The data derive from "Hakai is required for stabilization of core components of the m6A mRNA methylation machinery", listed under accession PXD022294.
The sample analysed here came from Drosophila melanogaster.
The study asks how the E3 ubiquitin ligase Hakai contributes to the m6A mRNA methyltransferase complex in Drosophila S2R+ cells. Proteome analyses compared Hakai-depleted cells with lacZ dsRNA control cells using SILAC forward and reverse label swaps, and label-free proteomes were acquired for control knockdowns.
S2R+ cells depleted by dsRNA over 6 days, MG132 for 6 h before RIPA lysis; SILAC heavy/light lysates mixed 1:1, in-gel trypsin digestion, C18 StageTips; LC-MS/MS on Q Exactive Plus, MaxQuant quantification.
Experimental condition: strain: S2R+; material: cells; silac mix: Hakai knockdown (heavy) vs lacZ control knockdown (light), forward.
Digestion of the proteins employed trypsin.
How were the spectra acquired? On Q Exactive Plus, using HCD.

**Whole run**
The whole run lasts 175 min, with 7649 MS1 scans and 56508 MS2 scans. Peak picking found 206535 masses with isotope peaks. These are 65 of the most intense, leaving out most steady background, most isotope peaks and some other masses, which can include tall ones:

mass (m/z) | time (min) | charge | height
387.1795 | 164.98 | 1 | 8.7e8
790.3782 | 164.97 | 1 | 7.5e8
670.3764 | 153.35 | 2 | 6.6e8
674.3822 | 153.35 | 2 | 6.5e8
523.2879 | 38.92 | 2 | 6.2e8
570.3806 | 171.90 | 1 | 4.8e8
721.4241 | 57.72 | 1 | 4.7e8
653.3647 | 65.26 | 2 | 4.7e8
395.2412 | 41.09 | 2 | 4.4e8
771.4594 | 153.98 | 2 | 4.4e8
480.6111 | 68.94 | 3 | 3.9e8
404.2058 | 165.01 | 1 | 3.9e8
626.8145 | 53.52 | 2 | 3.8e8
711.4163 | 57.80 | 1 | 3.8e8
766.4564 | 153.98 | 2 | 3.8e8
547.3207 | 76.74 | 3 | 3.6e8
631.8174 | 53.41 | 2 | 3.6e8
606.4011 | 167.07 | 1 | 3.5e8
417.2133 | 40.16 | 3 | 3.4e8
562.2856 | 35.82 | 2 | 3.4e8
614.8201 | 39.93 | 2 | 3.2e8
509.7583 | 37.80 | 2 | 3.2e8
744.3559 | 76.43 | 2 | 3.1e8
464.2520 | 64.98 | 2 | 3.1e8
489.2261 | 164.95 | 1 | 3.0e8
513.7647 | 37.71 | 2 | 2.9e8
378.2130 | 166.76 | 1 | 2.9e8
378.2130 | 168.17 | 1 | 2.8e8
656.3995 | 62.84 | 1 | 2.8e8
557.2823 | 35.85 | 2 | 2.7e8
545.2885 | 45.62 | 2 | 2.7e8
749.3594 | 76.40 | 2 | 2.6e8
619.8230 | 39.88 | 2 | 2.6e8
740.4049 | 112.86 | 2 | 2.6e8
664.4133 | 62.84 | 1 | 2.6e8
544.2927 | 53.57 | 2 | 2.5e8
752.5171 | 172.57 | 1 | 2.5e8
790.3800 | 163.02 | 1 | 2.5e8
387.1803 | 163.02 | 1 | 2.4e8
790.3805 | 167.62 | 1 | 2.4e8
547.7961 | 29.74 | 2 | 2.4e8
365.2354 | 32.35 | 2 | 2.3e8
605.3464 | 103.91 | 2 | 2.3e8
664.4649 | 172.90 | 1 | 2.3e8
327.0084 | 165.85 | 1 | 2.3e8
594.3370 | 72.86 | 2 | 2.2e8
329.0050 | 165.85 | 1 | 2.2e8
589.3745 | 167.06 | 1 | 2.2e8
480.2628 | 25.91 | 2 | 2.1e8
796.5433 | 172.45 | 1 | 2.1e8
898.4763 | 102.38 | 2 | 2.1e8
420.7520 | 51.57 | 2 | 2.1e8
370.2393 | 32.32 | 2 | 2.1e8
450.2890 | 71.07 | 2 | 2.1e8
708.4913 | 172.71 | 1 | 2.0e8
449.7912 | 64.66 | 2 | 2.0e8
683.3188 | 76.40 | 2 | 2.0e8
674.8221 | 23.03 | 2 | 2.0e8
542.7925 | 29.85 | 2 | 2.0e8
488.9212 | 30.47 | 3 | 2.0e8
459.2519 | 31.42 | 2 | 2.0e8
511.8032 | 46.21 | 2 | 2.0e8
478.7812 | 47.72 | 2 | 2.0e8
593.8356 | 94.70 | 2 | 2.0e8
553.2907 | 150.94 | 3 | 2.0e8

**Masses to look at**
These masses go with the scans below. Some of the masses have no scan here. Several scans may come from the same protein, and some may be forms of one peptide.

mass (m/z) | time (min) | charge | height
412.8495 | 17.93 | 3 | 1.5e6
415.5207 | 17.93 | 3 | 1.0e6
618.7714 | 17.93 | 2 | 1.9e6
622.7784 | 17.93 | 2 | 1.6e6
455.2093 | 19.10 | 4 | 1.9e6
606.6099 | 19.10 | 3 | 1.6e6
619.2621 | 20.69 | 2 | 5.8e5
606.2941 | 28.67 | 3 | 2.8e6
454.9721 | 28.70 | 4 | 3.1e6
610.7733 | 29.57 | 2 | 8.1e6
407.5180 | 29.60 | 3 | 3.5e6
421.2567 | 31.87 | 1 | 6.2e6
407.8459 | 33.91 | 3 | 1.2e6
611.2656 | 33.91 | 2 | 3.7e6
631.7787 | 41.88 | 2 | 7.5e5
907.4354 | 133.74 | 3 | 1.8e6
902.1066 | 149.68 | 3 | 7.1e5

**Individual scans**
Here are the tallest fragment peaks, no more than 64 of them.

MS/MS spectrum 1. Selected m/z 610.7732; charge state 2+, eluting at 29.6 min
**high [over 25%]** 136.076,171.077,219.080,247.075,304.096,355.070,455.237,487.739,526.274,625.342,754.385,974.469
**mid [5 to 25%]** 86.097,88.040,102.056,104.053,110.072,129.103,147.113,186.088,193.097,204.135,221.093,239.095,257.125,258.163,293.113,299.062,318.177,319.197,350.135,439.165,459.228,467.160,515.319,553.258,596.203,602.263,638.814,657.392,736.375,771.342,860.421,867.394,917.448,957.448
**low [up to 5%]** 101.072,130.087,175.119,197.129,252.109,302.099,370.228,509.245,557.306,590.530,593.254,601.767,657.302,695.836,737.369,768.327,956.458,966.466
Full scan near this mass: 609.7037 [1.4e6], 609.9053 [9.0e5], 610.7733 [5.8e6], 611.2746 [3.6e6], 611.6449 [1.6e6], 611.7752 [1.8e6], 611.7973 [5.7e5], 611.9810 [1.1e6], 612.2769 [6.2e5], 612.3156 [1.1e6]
Peptide: DMGYEVAHNGK
How sure: 99%
Protein: protein-serine/threonine phosphatase (PpD3, Q9VH81)
Matched peaks: 88.040 = a1+; 102.056 = imm. E; 104.053 = imm. M; 110.072 = imm. H; 129.103 = y1-H2O+; 130.087 = y1-NH3+; 136.076 = imm. Y; 147.113 = y1+; 193.097 = int. GY-CO; 204.135 = y2+; 219.080 = a2+; 221.093 = int. GY; 247.075 = b2+; 252.109 = int. HN; 293.113 = int. YE; 304.096 = b3+; 318.177 = y3+; 350.135 = int. GYE; 439.165 = a4+; 455.237 = y4+; 459.228 = y8++; 467.160 = b4+; 487.739 = y9++; 509.245 = y5-NH3+; 526.274 = y5+; 553.258 = y10++; 596.203 = b5+; 601.767 = prec-H2O++; 602.263 = prec-NH3++; 625.342 = y6+; 736.375 = y7-H2O+; 754.385 = y7+; 917.448 = y8+; 956.458 = y9-H2O+; 957.448 = y9-NH3+; 974.469 = y9+

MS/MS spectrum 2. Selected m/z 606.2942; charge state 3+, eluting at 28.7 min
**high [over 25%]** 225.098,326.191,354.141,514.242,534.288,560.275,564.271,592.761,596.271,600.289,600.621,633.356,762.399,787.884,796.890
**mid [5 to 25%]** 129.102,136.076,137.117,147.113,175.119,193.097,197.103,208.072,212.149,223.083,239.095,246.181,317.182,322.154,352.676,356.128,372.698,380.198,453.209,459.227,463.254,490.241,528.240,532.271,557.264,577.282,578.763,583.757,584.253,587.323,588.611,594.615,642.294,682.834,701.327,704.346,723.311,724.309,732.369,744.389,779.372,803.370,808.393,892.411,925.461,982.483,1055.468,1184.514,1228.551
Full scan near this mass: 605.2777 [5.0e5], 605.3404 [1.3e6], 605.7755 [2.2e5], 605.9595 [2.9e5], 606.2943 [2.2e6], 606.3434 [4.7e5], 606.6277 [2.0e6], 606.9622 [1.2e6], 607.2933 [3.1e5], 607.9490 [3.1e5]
Peptide: SHEVK[Label:13C(6)15N(2)]DMGYEVAHNGK[Label:13C(6)15N(2)]
How sure: 99%
Protein: protein-serine/threonine phosphatase (PpD3, Q9VH81)
Matched peaks: 136.076 = imm. Y; 137.117 = y1-H2O+; 197.103 = a2+; 212.149 = y2+; 225.098 = b2+; 317.182 = y6++; 326.191 = y3+; 352.676 = b6++; 354.141 = b3+; 372.698 = y7-H2O++; 453.209 = b4+; 463.254 = y4+; 528.240 = b9++; 534.288 = y5+; 557.264 = y10++; 577.282 = y15+++; 583.757 = b10-H2O++; 584.253 = b10-NH3++; 592.761 = b10++; 600.289 = prec-H2O+++; 600.621 = prec-NH3+++; 633.356 = y6+; 642.294 = b11++; 682.834 = y12++; 704.346 = b6+; 732.369 = y13++; 744.389 = y7-H2O+; 762.399 = y7+; 787.884 = y14-H2O++; 796.890 = y14++; 803.370 = b14++; 892.411 = b8+; 925.461 = y8+; 982.483 = y9+; 1055.468 = b9+; 1184.514 = b10+; 1228.551 = y11+

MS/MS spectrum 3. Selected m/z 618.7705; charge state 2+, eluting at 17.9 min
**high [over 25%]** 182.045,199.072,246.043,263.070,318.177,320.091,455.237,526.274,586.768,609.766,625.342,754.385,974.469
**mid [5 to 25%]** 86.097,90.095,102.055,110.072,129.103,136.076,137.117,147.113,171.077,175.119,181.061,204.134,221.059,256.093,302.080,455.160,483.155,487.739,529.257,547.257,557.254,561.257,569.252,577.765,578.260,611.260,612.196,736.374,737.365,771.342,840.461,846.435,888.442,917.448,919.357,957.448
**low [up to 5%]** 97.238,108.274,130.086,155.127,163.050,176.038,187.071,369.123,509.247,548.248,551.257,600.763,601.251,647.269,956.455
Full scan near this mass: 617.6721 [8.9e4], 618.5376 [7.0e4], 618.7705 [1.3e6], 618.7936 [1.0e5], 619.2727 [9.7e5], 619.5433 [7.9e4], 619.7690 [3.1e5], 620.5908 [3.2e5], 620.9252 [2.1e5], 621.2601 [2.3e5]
Relative to scan 1, this peptide measures about 15.99 Da heavier. Recurring here: that scan's y3+, y4+, y5+, y6+, y7+, y8+, y9+ and y9++. Shifted by that mass, divided by the ion's charge: scan 1's b2+ to 263.070, b3+ to 320.091, b4+ to 483.155, b5+ to 612.196, y10++ to 561.257.
Peptide: DM[Oxidation]GYEVAHNGK
How sure: 99%
Protein: protein-serine/threonine phosphatase (PpD3, Q9VH81)
Matched peaks: 102.055 = imm. E; 110.072 = imm. H; 129.103 = y1-H2O+; 130.086 = y1-NH3+; 136.076 = imm. Y; 147.113 = y1+; 199.072 = b2-CH4SO+; 204.134 = y2+; 256.093 = b3-CH4SO+; 263.070 = b2+; 302.080 = b3-H2O+; 318.177 = y3+; 320.091 = b3+; 455.160 = a4+; 455.237 = y4+; 483.155 = b4+; 487.739 = y9++; 509.247 = y5-NH3+; 526.274 = y5+; 529.257 = y10-CH4SO++; 561.257 = y10++; 586.768 = prec-CH4SO++; 609.766 = prec-H2O++; 612.196 = b5+; 625.342 = y6+; 647.269 = b6-CH4SO+; 736.374 = y7-H2O+; 737.365 = y7-NH3+; 754.385 = y7+; 917.448 = y8+; 919.357 = b8+; 956.455 = y9-H2O+; 957.448 = y9-NH3+; 974.469 = y9+

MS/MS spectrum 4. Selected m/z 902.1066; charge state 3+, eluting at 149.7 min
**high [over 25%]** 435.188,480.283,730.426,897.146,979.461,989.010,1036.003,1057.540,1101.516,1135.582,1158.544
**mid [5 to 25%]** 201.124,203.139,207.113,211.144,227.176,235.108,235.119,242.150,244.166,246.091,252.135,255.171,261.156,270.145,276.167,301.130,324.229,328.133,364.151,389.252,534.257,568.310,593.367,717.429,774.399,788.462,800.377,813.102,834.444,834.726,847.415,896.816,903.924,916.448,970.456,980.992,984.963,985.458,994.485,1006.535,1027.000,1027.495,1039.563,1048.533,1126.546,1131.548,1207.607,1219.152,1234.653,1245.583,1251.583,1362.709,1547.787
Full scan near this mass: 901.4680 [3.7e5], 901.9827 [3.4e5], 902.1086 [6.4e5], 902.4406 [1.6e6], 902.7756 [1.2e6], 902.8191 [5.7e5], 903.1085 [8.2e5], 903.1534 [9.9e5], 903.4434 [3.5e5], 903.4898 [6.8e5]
Peptide: SFEAVPHPDVKPM[Oxidation]AYANSLMNWLA
How sure: 90%
Protein: protein-serine/threonine phosphatase (PpD3, Q9VH81)
Matched peaks: 203.139 = y2+; 207.113 = a2+; 235.108 = b2+; 364.151 = b3+; 435.188 = b4+; 534.257 = b5+; 847.415 = b8-H2O+; 970.456 = b18-H2O++; 979.461 = b18++; 1027.000 = b19-H2O++; 1027.495 = b19-NH3++; 1036.003 = b19++; 1101.516 = b20++; 1126.546 = y20-H2O++; 1158.544 = b21++; 1207.607 = b11+; 1251.583 = b22++

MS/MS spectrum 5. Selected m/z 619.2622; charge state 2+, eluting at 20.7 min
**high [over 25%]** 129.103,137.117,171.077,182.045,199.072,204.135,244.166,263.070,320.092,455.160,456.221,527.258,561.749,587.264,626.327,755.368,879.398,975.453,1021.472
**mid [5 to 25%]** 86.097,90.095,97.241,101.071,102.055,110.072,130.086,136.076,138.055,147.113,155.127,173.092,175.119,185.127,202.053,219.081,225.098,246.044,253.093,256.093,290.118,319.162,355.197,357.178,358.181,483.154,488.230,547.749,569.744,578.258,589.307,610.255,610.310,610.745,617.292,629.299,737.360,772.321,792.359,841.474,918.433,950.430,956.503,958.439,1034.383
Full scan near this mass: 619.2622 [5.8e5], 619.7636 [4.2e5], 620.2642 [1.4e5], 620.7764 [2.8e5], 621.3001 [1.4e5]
Compared with scan 3, the neutral mass is about 0.98 Da heavier. Shared peaks include scan 3's b2+, b3+, b4+, y1+ and y2+. Shifted by that mass: that scan's y3+ to 319.162, y4+ to 456.221, y5+ to 527.258, y6+ to 626.327, y7+ to 755.368.
Peptide: DM[Oxidation]GYEVAHN[Deamidated]GK
How sure: 99%
Protein: protein-serine/threonine phosphatase (PpD3, Q9VH81)
Matched peaks: 102.055 = imm. E; 110.072 = imm. H; 129.103 = y1-H2O+; 130.086 = y1-NH3+; 136.076 = imm. Y; 147.113 = y1+; 199.072 = b2-CH4SO+; 204.135 = y2+; 225.098 = int. HN[Deamidated]-CO; 253.093 = int. HN[Deamidated]; 256.093 = b3-CH4SO+; 263.070 = b2+; 319.162 = y3+; 320.092 = b3+; 455.160 = a4+; 456.221 = y4+; 483.154 = b4+; 488.230 = y9++; 527.258 = y5+; 561.749 = y10++; 587.264 = prec-CH4SO++; 610.255 = prec-H2O++; 610.745 = prec-NH3++; 626.327 = y6+; 737.360 = y7-H2O+; 755.368 = y7+; 918.433 = y8+; 975.453 = y9+; 1034.383 = b9+

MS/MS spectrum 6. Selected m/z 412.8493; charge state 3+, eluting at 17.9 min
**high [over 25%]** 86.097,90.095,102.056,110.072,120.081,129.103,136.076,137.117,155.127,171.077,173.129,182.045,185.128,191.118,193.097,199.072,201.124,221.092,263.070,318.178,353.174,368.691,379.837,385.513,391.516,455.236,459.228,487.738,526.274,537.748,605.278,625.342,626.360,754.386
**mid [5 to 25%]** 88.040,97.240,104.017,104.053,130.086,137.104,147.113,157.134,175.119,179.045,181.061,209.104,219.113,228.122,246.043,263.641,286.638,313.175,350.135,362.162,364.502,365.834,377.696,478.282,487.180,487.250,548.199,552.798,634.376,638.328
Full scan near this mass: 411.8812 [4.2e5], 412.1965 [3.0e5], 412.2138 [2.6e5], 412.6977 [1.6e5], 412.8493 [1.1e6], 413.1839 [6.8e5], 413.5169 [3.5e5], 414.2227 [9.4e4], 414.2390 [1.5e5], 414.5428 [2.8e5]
Same neutral mass as scan 3, at another charge and at about the same time. Shared peaks include scan 3's b2+, y1+, y3+, y4+, y5+, y6+, y7+ and y9++.
Peptide: DM[Oxidation]GYEVAHNGK
How sure: 99%
Protein: protein-serine/threonine phosphatase (PpD3, Q9VH81)
Matched peaks: 88.040 = a1+; 102.056 = imm. E; 104.053 = imm. M; 110.072 = imm. H; 129.103 = y1-H2O+; 130.086 = y1-NH3+; 136.076 = imm. Y; 147.113 = y1+; 199.072 = b2-CH4SO+; 228.122 = y4++; 263.070 = b2+; 263.641 = y5++; 313.175 = y6++; 318.178 = y3+; 350.135 = int. GYE; 368.691 = y7-H2O++; 377.696 = y7++; 391.516 = prec-CH4SO+++; 455.236 = y4+; 459.228 = y8++; 487.738 = y9++; 526.274 = y5+; 548.199 = b5-CH4SO+; 625.342 = y6+; 754.386 = y7+

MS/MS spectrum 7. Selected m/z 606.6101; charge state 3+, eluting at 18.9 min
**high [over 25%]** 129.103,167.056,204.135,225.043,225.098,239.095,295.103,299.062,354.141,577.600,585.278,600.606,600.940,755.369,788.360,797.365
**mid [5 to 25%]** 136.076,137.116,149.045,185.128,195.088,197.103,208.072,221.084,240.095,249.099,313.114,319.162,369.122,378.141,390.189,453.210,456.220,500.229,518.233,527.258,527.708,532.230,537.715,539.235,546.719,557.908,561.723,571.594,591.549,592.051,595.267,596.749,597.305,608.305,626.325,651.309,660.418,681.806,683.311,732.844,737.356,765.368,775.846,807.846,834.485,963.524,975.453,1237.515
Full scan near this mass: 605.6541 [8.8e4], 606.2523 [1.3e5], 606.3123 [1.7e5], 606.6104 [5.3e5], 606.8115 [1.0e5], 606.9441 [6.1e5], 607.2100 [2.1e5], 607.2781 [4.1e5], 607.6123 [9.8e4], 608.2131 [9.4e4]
Compared with scan 5, this peptide measures about 580.30 Da heavier. Recurring here: scan 5's y2+, y3+, y4+, y5+, y6+, y7+ and y9+.
Peptide: SHEVKDM[Oxidation]GYEVAHN[Deamidated]GK
How sure: 99%
Protein: protein-serine/threonine phosphatase (PpD3, Q9VH81)
Matched peaks: 129.103 = y1-H2O+; 136.076 = imm. Y; 197.103 = a2+; 204.135 = y2+; 225.098 = b2+; 319.162 = y3+; 354.141 = b3+; 453.210 = b4+; 456.220 = y4+; 527.258 = y5+; 532.230 = b9++; 577.600 = y15+++; 585.278 = prec-CH4SO+++; 596.749 = b10++; 600.606 = prec-H2O+++; 600.940 = prec-NH3+++; 626.325 = y6+; 651.309 = y12-CH4SO++; 681.806 = b12++; 683.311 = y12++; 732.844 = y13++; 737.356 = y7-H2O+; 755.369 = y7+; 765.368 = y14-CH4SO++; 788.360 = y14-H2O++; 797.365 = y14++; 807.846 = b14++; 975.453 = y9+; 1237.515 = y11+

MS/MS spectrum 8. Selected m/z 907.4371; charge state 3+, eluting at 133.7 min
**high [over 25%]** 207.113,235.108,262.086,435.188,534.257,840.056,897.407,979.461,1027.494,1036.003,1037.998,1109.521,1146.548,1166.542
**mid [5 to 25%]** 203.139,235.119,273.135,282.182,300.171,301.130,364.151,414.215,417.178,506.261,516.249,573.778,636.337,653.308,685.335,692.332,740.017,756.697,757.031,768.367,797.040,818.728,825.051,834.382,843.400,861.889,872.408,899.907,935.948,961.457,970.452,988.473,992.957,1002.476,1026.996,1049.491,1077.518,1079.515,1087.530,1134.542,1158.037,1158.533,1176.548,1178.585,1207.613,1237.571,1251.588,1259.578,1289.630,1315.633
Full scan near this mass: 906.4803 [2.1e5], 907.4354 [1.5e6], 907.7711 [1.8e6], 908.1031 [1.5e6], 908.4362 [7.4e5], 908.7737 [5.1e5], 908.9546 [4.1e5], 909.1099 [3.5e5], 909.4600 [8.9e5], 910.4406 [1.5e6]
Against scan 4, this peptide measures about 15.99 Da heavier. Recurring here: that scan's b2+, b3+, b4+, b5+, b11+, b18++, b19++ and y2+. Moved by the same mass, divided by the ion's charge: scan 4's b20++ to 1109.521, b21++ to 1166.542, b22++ to 1259.578.
Peptide: SFEAVPHPDVKPM[Oxidation]AYANSLM[Oxidation]NWLA
How sure: 99%
Protein: protein-serine/threonine phosphatase (PpD3, Q9VH81)
Matched peaks: 203.139 = y2+; 207.113 = a2+; 235.108 = b2+; 235.119 = int. PH; 262.086 = int. M[Oxidation]N; 273.135 = int. NW-CO; 300.171 = int. WL; 301.130 = int. NW; 364.151 = b3+; 414.215 = int. NWL; 417.178 = b4-H2O+; 435.188 = b4+; 506.261 = a5+; 516.249 = b5-H2O+; 534.257 = b5+; 768.367 = b7+; 843.400 = b15++; 935.948 = b17++; 970.452 = b18-H2O++; 979.461 = b18++; 1026.996 = b19-H2O++; 1027.494 = b19-NH3++; 1036.003 = b19++; 1079.515 = b10+; 1109.521 = b20++; 1134.542 = y20-H2O++; 1158.037 = b21-NH3++; 1158.533 = b21-NH3++ isotope; 1166.542 = b21++; 1207.613 = b11+; 1251.588 = y11-H2O+; 1259.578 = b22++

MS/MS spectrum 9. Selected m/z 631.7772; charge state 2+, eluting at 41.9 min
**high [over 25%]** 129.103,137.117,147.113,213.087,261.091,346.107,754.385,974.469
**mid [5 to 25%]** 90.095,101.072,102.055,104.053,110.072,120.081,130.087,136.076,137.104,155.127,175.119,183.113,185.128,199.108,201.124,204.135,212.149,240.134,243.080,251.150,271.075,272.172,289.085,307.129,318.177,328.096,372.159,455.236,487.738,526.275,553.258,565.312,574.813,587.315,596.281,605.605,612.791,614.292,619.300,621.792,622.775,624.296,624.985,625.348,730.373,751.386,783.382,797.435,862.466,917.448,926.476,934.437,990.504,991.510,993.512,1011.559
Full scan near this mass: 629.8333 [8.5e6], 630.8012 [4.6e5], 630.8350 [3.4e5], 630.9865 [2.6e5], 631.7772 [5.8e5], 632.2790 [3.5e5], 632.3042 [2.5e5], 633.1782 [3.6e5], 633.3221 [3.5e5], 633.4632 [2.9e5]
Relative to scan 3, the neutral mass is about 26.01 Da heavier. The peaks in common include that scan's y3+, y4+, y5+, y6+, y7+, y8+, y9+ and y9++. Moved by the same mass: that scan's b2+ to 289.085, b3+ to 346.107.
Peptide: [Delta:H(2)C(2)]-DM[Oxidation]GYEVAHNGK
How sure: 85%
Protein: protein-serine/threonine phosphatase (PpD3, Q9VH81)
Matched peaks: 102.055 = imm. E; 104.053 = imm. M; 110.072 = imm. H; 129.103 = y1-H2O+; 130.087 = y1-NH3+; 136.076 = imm. Y; 147.113 = y1+; 204.135 = y2+; 261.091 = a2+; 271.075 = b2-H2O+; 289.085 = b2+; 318.177 = y3+; 328.096 = b3-H2O+; 346.107 = b3+; 455.236 = y4+; 487.738 = y9++; 526.275 = y5+; 622.775 = prec-H2O++; 625.348 = y6+; 754.385 = y7+; 917.448 = y8+; 974.469 = y9+

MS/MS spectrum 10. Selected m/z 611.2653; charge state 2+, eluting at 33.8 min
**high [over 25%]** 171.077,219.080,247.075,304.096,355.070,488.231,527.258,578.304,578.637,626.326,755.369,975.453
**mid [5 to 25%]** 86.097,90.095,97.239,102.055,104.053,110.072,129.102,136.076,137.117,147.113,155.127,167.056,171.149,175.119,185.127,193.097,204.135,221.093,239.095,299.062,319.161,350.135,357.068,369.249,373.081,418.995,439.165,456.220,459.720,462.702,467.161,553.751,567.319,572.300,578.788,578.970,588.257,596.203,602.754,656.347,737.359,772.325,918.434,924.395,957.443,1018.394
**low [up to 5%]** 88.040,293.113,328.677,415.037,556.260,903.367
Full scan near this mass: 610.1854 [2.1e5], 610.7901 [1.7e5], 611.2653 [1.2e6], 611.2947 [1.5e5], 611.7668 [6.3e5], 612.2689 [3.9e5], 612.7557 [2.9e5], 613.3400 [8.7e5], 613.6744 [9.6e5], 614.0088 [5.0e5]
Compared with scan 1, the neutral mass is about 0.98 Da heavier. The peaks in common include scan 1's b2+, b3+, b4+, b5+, y1+ and y2+. Moved by the same mass: scan 1's y3+ to 319.161, y4+ to 456.220, y5+ to 527.258, y6+ to 626.326, y7+ to 755.369.
Peptide: DMGYEVAHN[Deamidated]GK
How sure: 99%
Protein: protein-serine/threonine phosphatase (PpD3, Q9VH81)
Matched peaks: 88.040 = a1+; 102.055 = imm. E; 104.053 = imm. M; 110.072 = imm. H; 129.102 = y1-H2O+; 136.076 = imm. Y; 147.113 = y1+; 193.097 = int. GY-CO; 204.135 = y2+; 219.080 = a2+; 221.093 = int. GY; 247.075 = b2+; 293.113 = int. YE; 304.096 = b3+; 319.161 = y3+; 350.135 = int. GYE; 439.165 = a4+; 456.220 = y4+; 459.720 = y8++; 467.161 = b4+; 488.231 = y9++; 527.258 = y5+; 553.751 = y10++; 596.203 = b5+; 602.754 = prec-NH3++; 626.326 = y6+; 737.359 = y7-H2O+; 755.369 = y7+; 903.367 = b8+; 918.434 = y8+; 957.443 = y9-H2O+; 975.453 = y9+; 1018.394 = b9+

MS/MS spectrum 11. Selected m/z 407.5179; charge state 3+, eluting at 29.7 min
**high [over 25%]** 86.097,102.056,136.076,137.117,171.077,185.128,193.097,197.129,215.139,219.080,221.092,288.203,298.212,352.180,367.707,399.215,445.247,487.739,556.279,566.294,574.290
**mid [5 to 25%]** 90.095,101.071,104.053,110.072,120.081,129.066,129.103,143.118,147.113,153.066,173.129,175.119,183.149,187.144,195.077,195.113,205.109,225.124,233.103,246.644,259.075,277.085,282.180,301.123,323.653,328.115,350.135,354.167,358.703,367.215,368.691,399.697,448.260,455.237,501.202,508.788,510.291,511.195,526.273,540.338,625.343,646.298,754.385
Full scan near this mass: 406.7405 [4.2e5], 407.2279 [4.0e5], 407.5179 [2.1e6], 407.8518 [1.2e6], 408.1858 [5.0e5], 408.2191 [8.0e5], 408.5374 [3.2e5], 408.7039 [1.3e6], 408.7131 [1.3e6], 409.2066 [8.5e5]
Same neutral mass as scan 1, at another charge and at about the same time. Shared peaks include that scan's y1+, y4+, y5+, y6+, y7+ and y9++.
Peptide: DMGYEVAHNGK
How sure: 99%
Protein: protein-serine/threonine phosphatase (PpD3, Q9VH81)
Matched peaks: 102.056 = imm. E; 104.053 = imm. M; 110.072 = imm. H; 129.103 = y1-H2O+; 136.076 = imm. Y; 147.113 = y1+; 219.080 = a2+; 368.691 = y7-H2O++; 455.237 = y4+; 487.739 = y9++; 526.273 = y5+; 625.343 = y6+; 754.385 = y7+

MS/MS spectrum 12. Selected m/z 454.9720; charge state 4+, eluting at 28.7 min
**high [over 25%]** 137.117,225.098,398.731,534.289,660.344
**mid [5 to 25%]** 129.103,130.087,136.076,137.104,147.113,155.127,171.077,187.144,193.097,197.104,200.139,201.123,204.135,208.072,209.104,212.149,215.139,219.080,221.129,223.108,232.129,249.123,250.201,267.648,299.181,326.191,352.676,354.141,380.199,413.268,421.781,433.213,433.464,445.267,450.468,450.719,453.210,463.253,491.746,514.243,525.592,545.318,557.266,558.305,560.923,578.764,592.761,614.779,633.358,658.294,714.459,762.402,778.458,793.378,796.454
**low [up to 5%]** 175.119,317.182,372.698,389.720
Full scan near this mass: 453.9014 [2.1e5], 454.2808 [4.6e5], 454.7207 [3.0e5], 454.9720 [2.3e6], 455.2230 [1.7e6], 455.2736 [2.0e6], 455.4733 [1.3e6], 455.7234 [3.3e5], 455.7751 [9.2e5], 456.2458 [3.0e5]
The same neutral mass as scan 2, at another charge and at about the same time. Shared peaks include scan 2's y2+, y3+, y4+, y5+, y6+, y6++, y7+ and y10++.
Peptide: SHEVK[Label:13C(6)15N(2)]DMGYEVAHNGK[Label:13C(6)15N(2)]
How sure: 99%
Protein: protein-serine/threonine phosphatase (PpD3, Q9VH81)
Matched peaks: 136.076 = imm. Y; 137.117 = y1-H2O+; 155.127 = y1+; 197.104 = a2+; 212.149 = y2+; 225.098 = b2+; 232.129 = y4++; 267.648 = y5++; 317.182 = y6++; 326.191 = y3+; 352.676 = b6++; 354.141 = b3+; 372.698 = y7-H2O++; 433.213 = y15++++; 433.464 = y15++++ isotope; 450.468 = prec-H2O++++; 450.719 = prec-NH3++++; 453.210 = b4+; 463.253 = y4+; 491.746 = y9++; 534.289 = y5+; 557.266 = y10++; 592.761 = b10++; 614.779 = y11++; 633.358 = y6+; 762.402 = y7+

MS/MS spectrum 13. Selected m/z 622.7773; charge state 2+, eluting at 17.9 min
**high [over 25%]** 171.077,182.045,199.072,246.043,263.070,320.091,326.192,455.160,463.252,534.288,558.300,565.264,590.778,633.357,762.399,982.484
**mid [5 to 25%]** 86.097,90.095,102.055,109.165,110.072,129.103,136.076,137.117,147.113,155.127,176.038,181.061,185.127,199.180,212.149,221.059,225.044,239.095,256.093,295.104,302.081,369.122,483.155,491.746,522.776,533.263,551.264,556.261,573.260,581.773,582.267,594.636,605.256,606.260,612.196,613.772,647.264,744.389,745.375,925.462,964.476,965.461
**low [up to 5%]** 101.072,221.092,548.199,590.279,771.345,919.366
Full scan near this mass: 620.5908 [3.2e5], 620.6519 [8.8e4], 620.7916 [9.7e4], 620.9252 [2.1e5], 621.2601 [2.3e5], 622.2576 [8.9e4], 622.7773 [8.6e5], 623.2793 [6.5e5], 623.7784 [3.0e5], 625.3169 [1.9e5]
Relative to scan 3, this peptide measures about 8.01 Da heavier. Shared peaks include scan 3's b2+, b3+, b4+, b5+ and b8+. Moved by the same mass: that scan's y1+ to 155.127, y2+ to 212.149, y3+ to 326.192, y4+ to 463.252, y5+ to 534.288.
Peptide: DM[Oxidation]GYEVAHNGK[Label:13C(6)15N(2)]
How sure: 99%
Protein: protein-serine/threonine phosphatase (PpD3, Q9VH81)
Matched peaks: 102.055 = imm. E; 110.072 = imm. H; 136.076 = imm. Y; 137.117 = y1-H2O+; 155.127 = y1+; 199.072 = b2-CH4SO+; 212.149 = y2+; 221.092 = int. GY; 256.093 = b3-CH4SO+; 263.070 = b2+; 302.081 = b3-H2O+; 320.091 = b3+; 326.192 = y3+; 455.160 = a4+; 463.252 = y4+; 483.155 = b4+; 491.746 = y9++; 533.263 = y10-CH4SO++; 534.288 = y5+; 548.199 = b5-CH4SO+; 556.261 = y10-H2O++; 565.264 = y10++; 590.778 = prec-CH4SO++; 612.196 = b5+; 613.772 = prec-H2O++; 633.357 = y6+; 647.264 = b6-CH4SO+; 744.389 = y7-H2O+; 745.375 = y7-NH3+; 762.399 = y7+; 919.366 = b8+; 925.462 = y8+; 964.476 = y9-H2O+; 965.461 = y9-NH3+; 982.484 = y9+

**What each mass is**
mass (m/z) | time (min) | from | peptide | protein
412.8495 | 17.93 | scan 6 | DM[Oxidation]GYEVAHNGK | PpD3
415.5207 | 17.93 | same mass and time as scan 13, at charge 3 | DM[Oxidation]GYEVAHNGK[Label:13C(6)15N(2)] | PpD3
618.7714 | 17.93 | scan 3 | DM[Oxidation]GYEVAHNGK | PpD3
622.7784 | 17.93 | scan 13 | DM[Oxidation]GYEVAHNGK[Label:13C(6)15N(2)] | PpD3
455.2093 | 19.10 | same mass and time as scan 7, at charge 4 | SHEVKDM[Oxidation]GYEVAHN[Deamidated]GK | PpD3
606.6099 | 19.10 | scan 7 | SHEVKDM[Oxidation]GYEVAHN[Deamidated]GK | PpD3
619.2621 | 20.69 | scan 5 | DM[Oxidation]GYEVAHN[Deamidated]GK | PpD3
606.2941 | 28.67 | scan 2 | SHEVK[Label:13C(6)15N(2)]DMGYEVAHNGK[Label:13C(6)15N(2)] | PpD3
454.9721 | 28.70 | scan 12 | SHEVK[Label:13C(6)15N(2)]DMGYEVAHNGK[Label:13C(6)15N(2)] | PpD3
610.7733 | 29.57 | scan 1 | DMGYEVAHNGK | PpD3
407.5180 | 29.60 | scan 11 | DMGYEVAHNGK | PpD3
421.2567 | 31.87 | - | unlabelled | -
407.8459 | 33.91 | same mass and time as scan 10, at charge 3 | DMGYEVAHN[Deamidated]GK | PpD3
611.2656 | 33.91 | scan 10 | DMGYEVAHN[Deamidated]GK | PpD3
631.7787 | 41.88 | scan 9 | [Delta:H(2)C(2)]-DM[Oxidation]GYEVAHNGK | PpD3
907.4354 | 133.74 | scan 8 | SFEAVPHPDVKPM[Oxidation]AYANSLM[Oxidation]NWLA | PpD3
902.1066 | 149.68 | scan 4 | SFEAVPHPDVKPM[Oxidation]AYANSLMNWLA | PpD3

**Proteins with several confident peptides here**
- Scans 1, 2, 3, 4, 5, 6, 7, 8, 9, 10, 11, 12 and 13: 3 peptides of protein-serine/threonine phosphatase (PpD3, Q9VH81). These scans cover residues 448-463 and 497-520 of its 520 residues.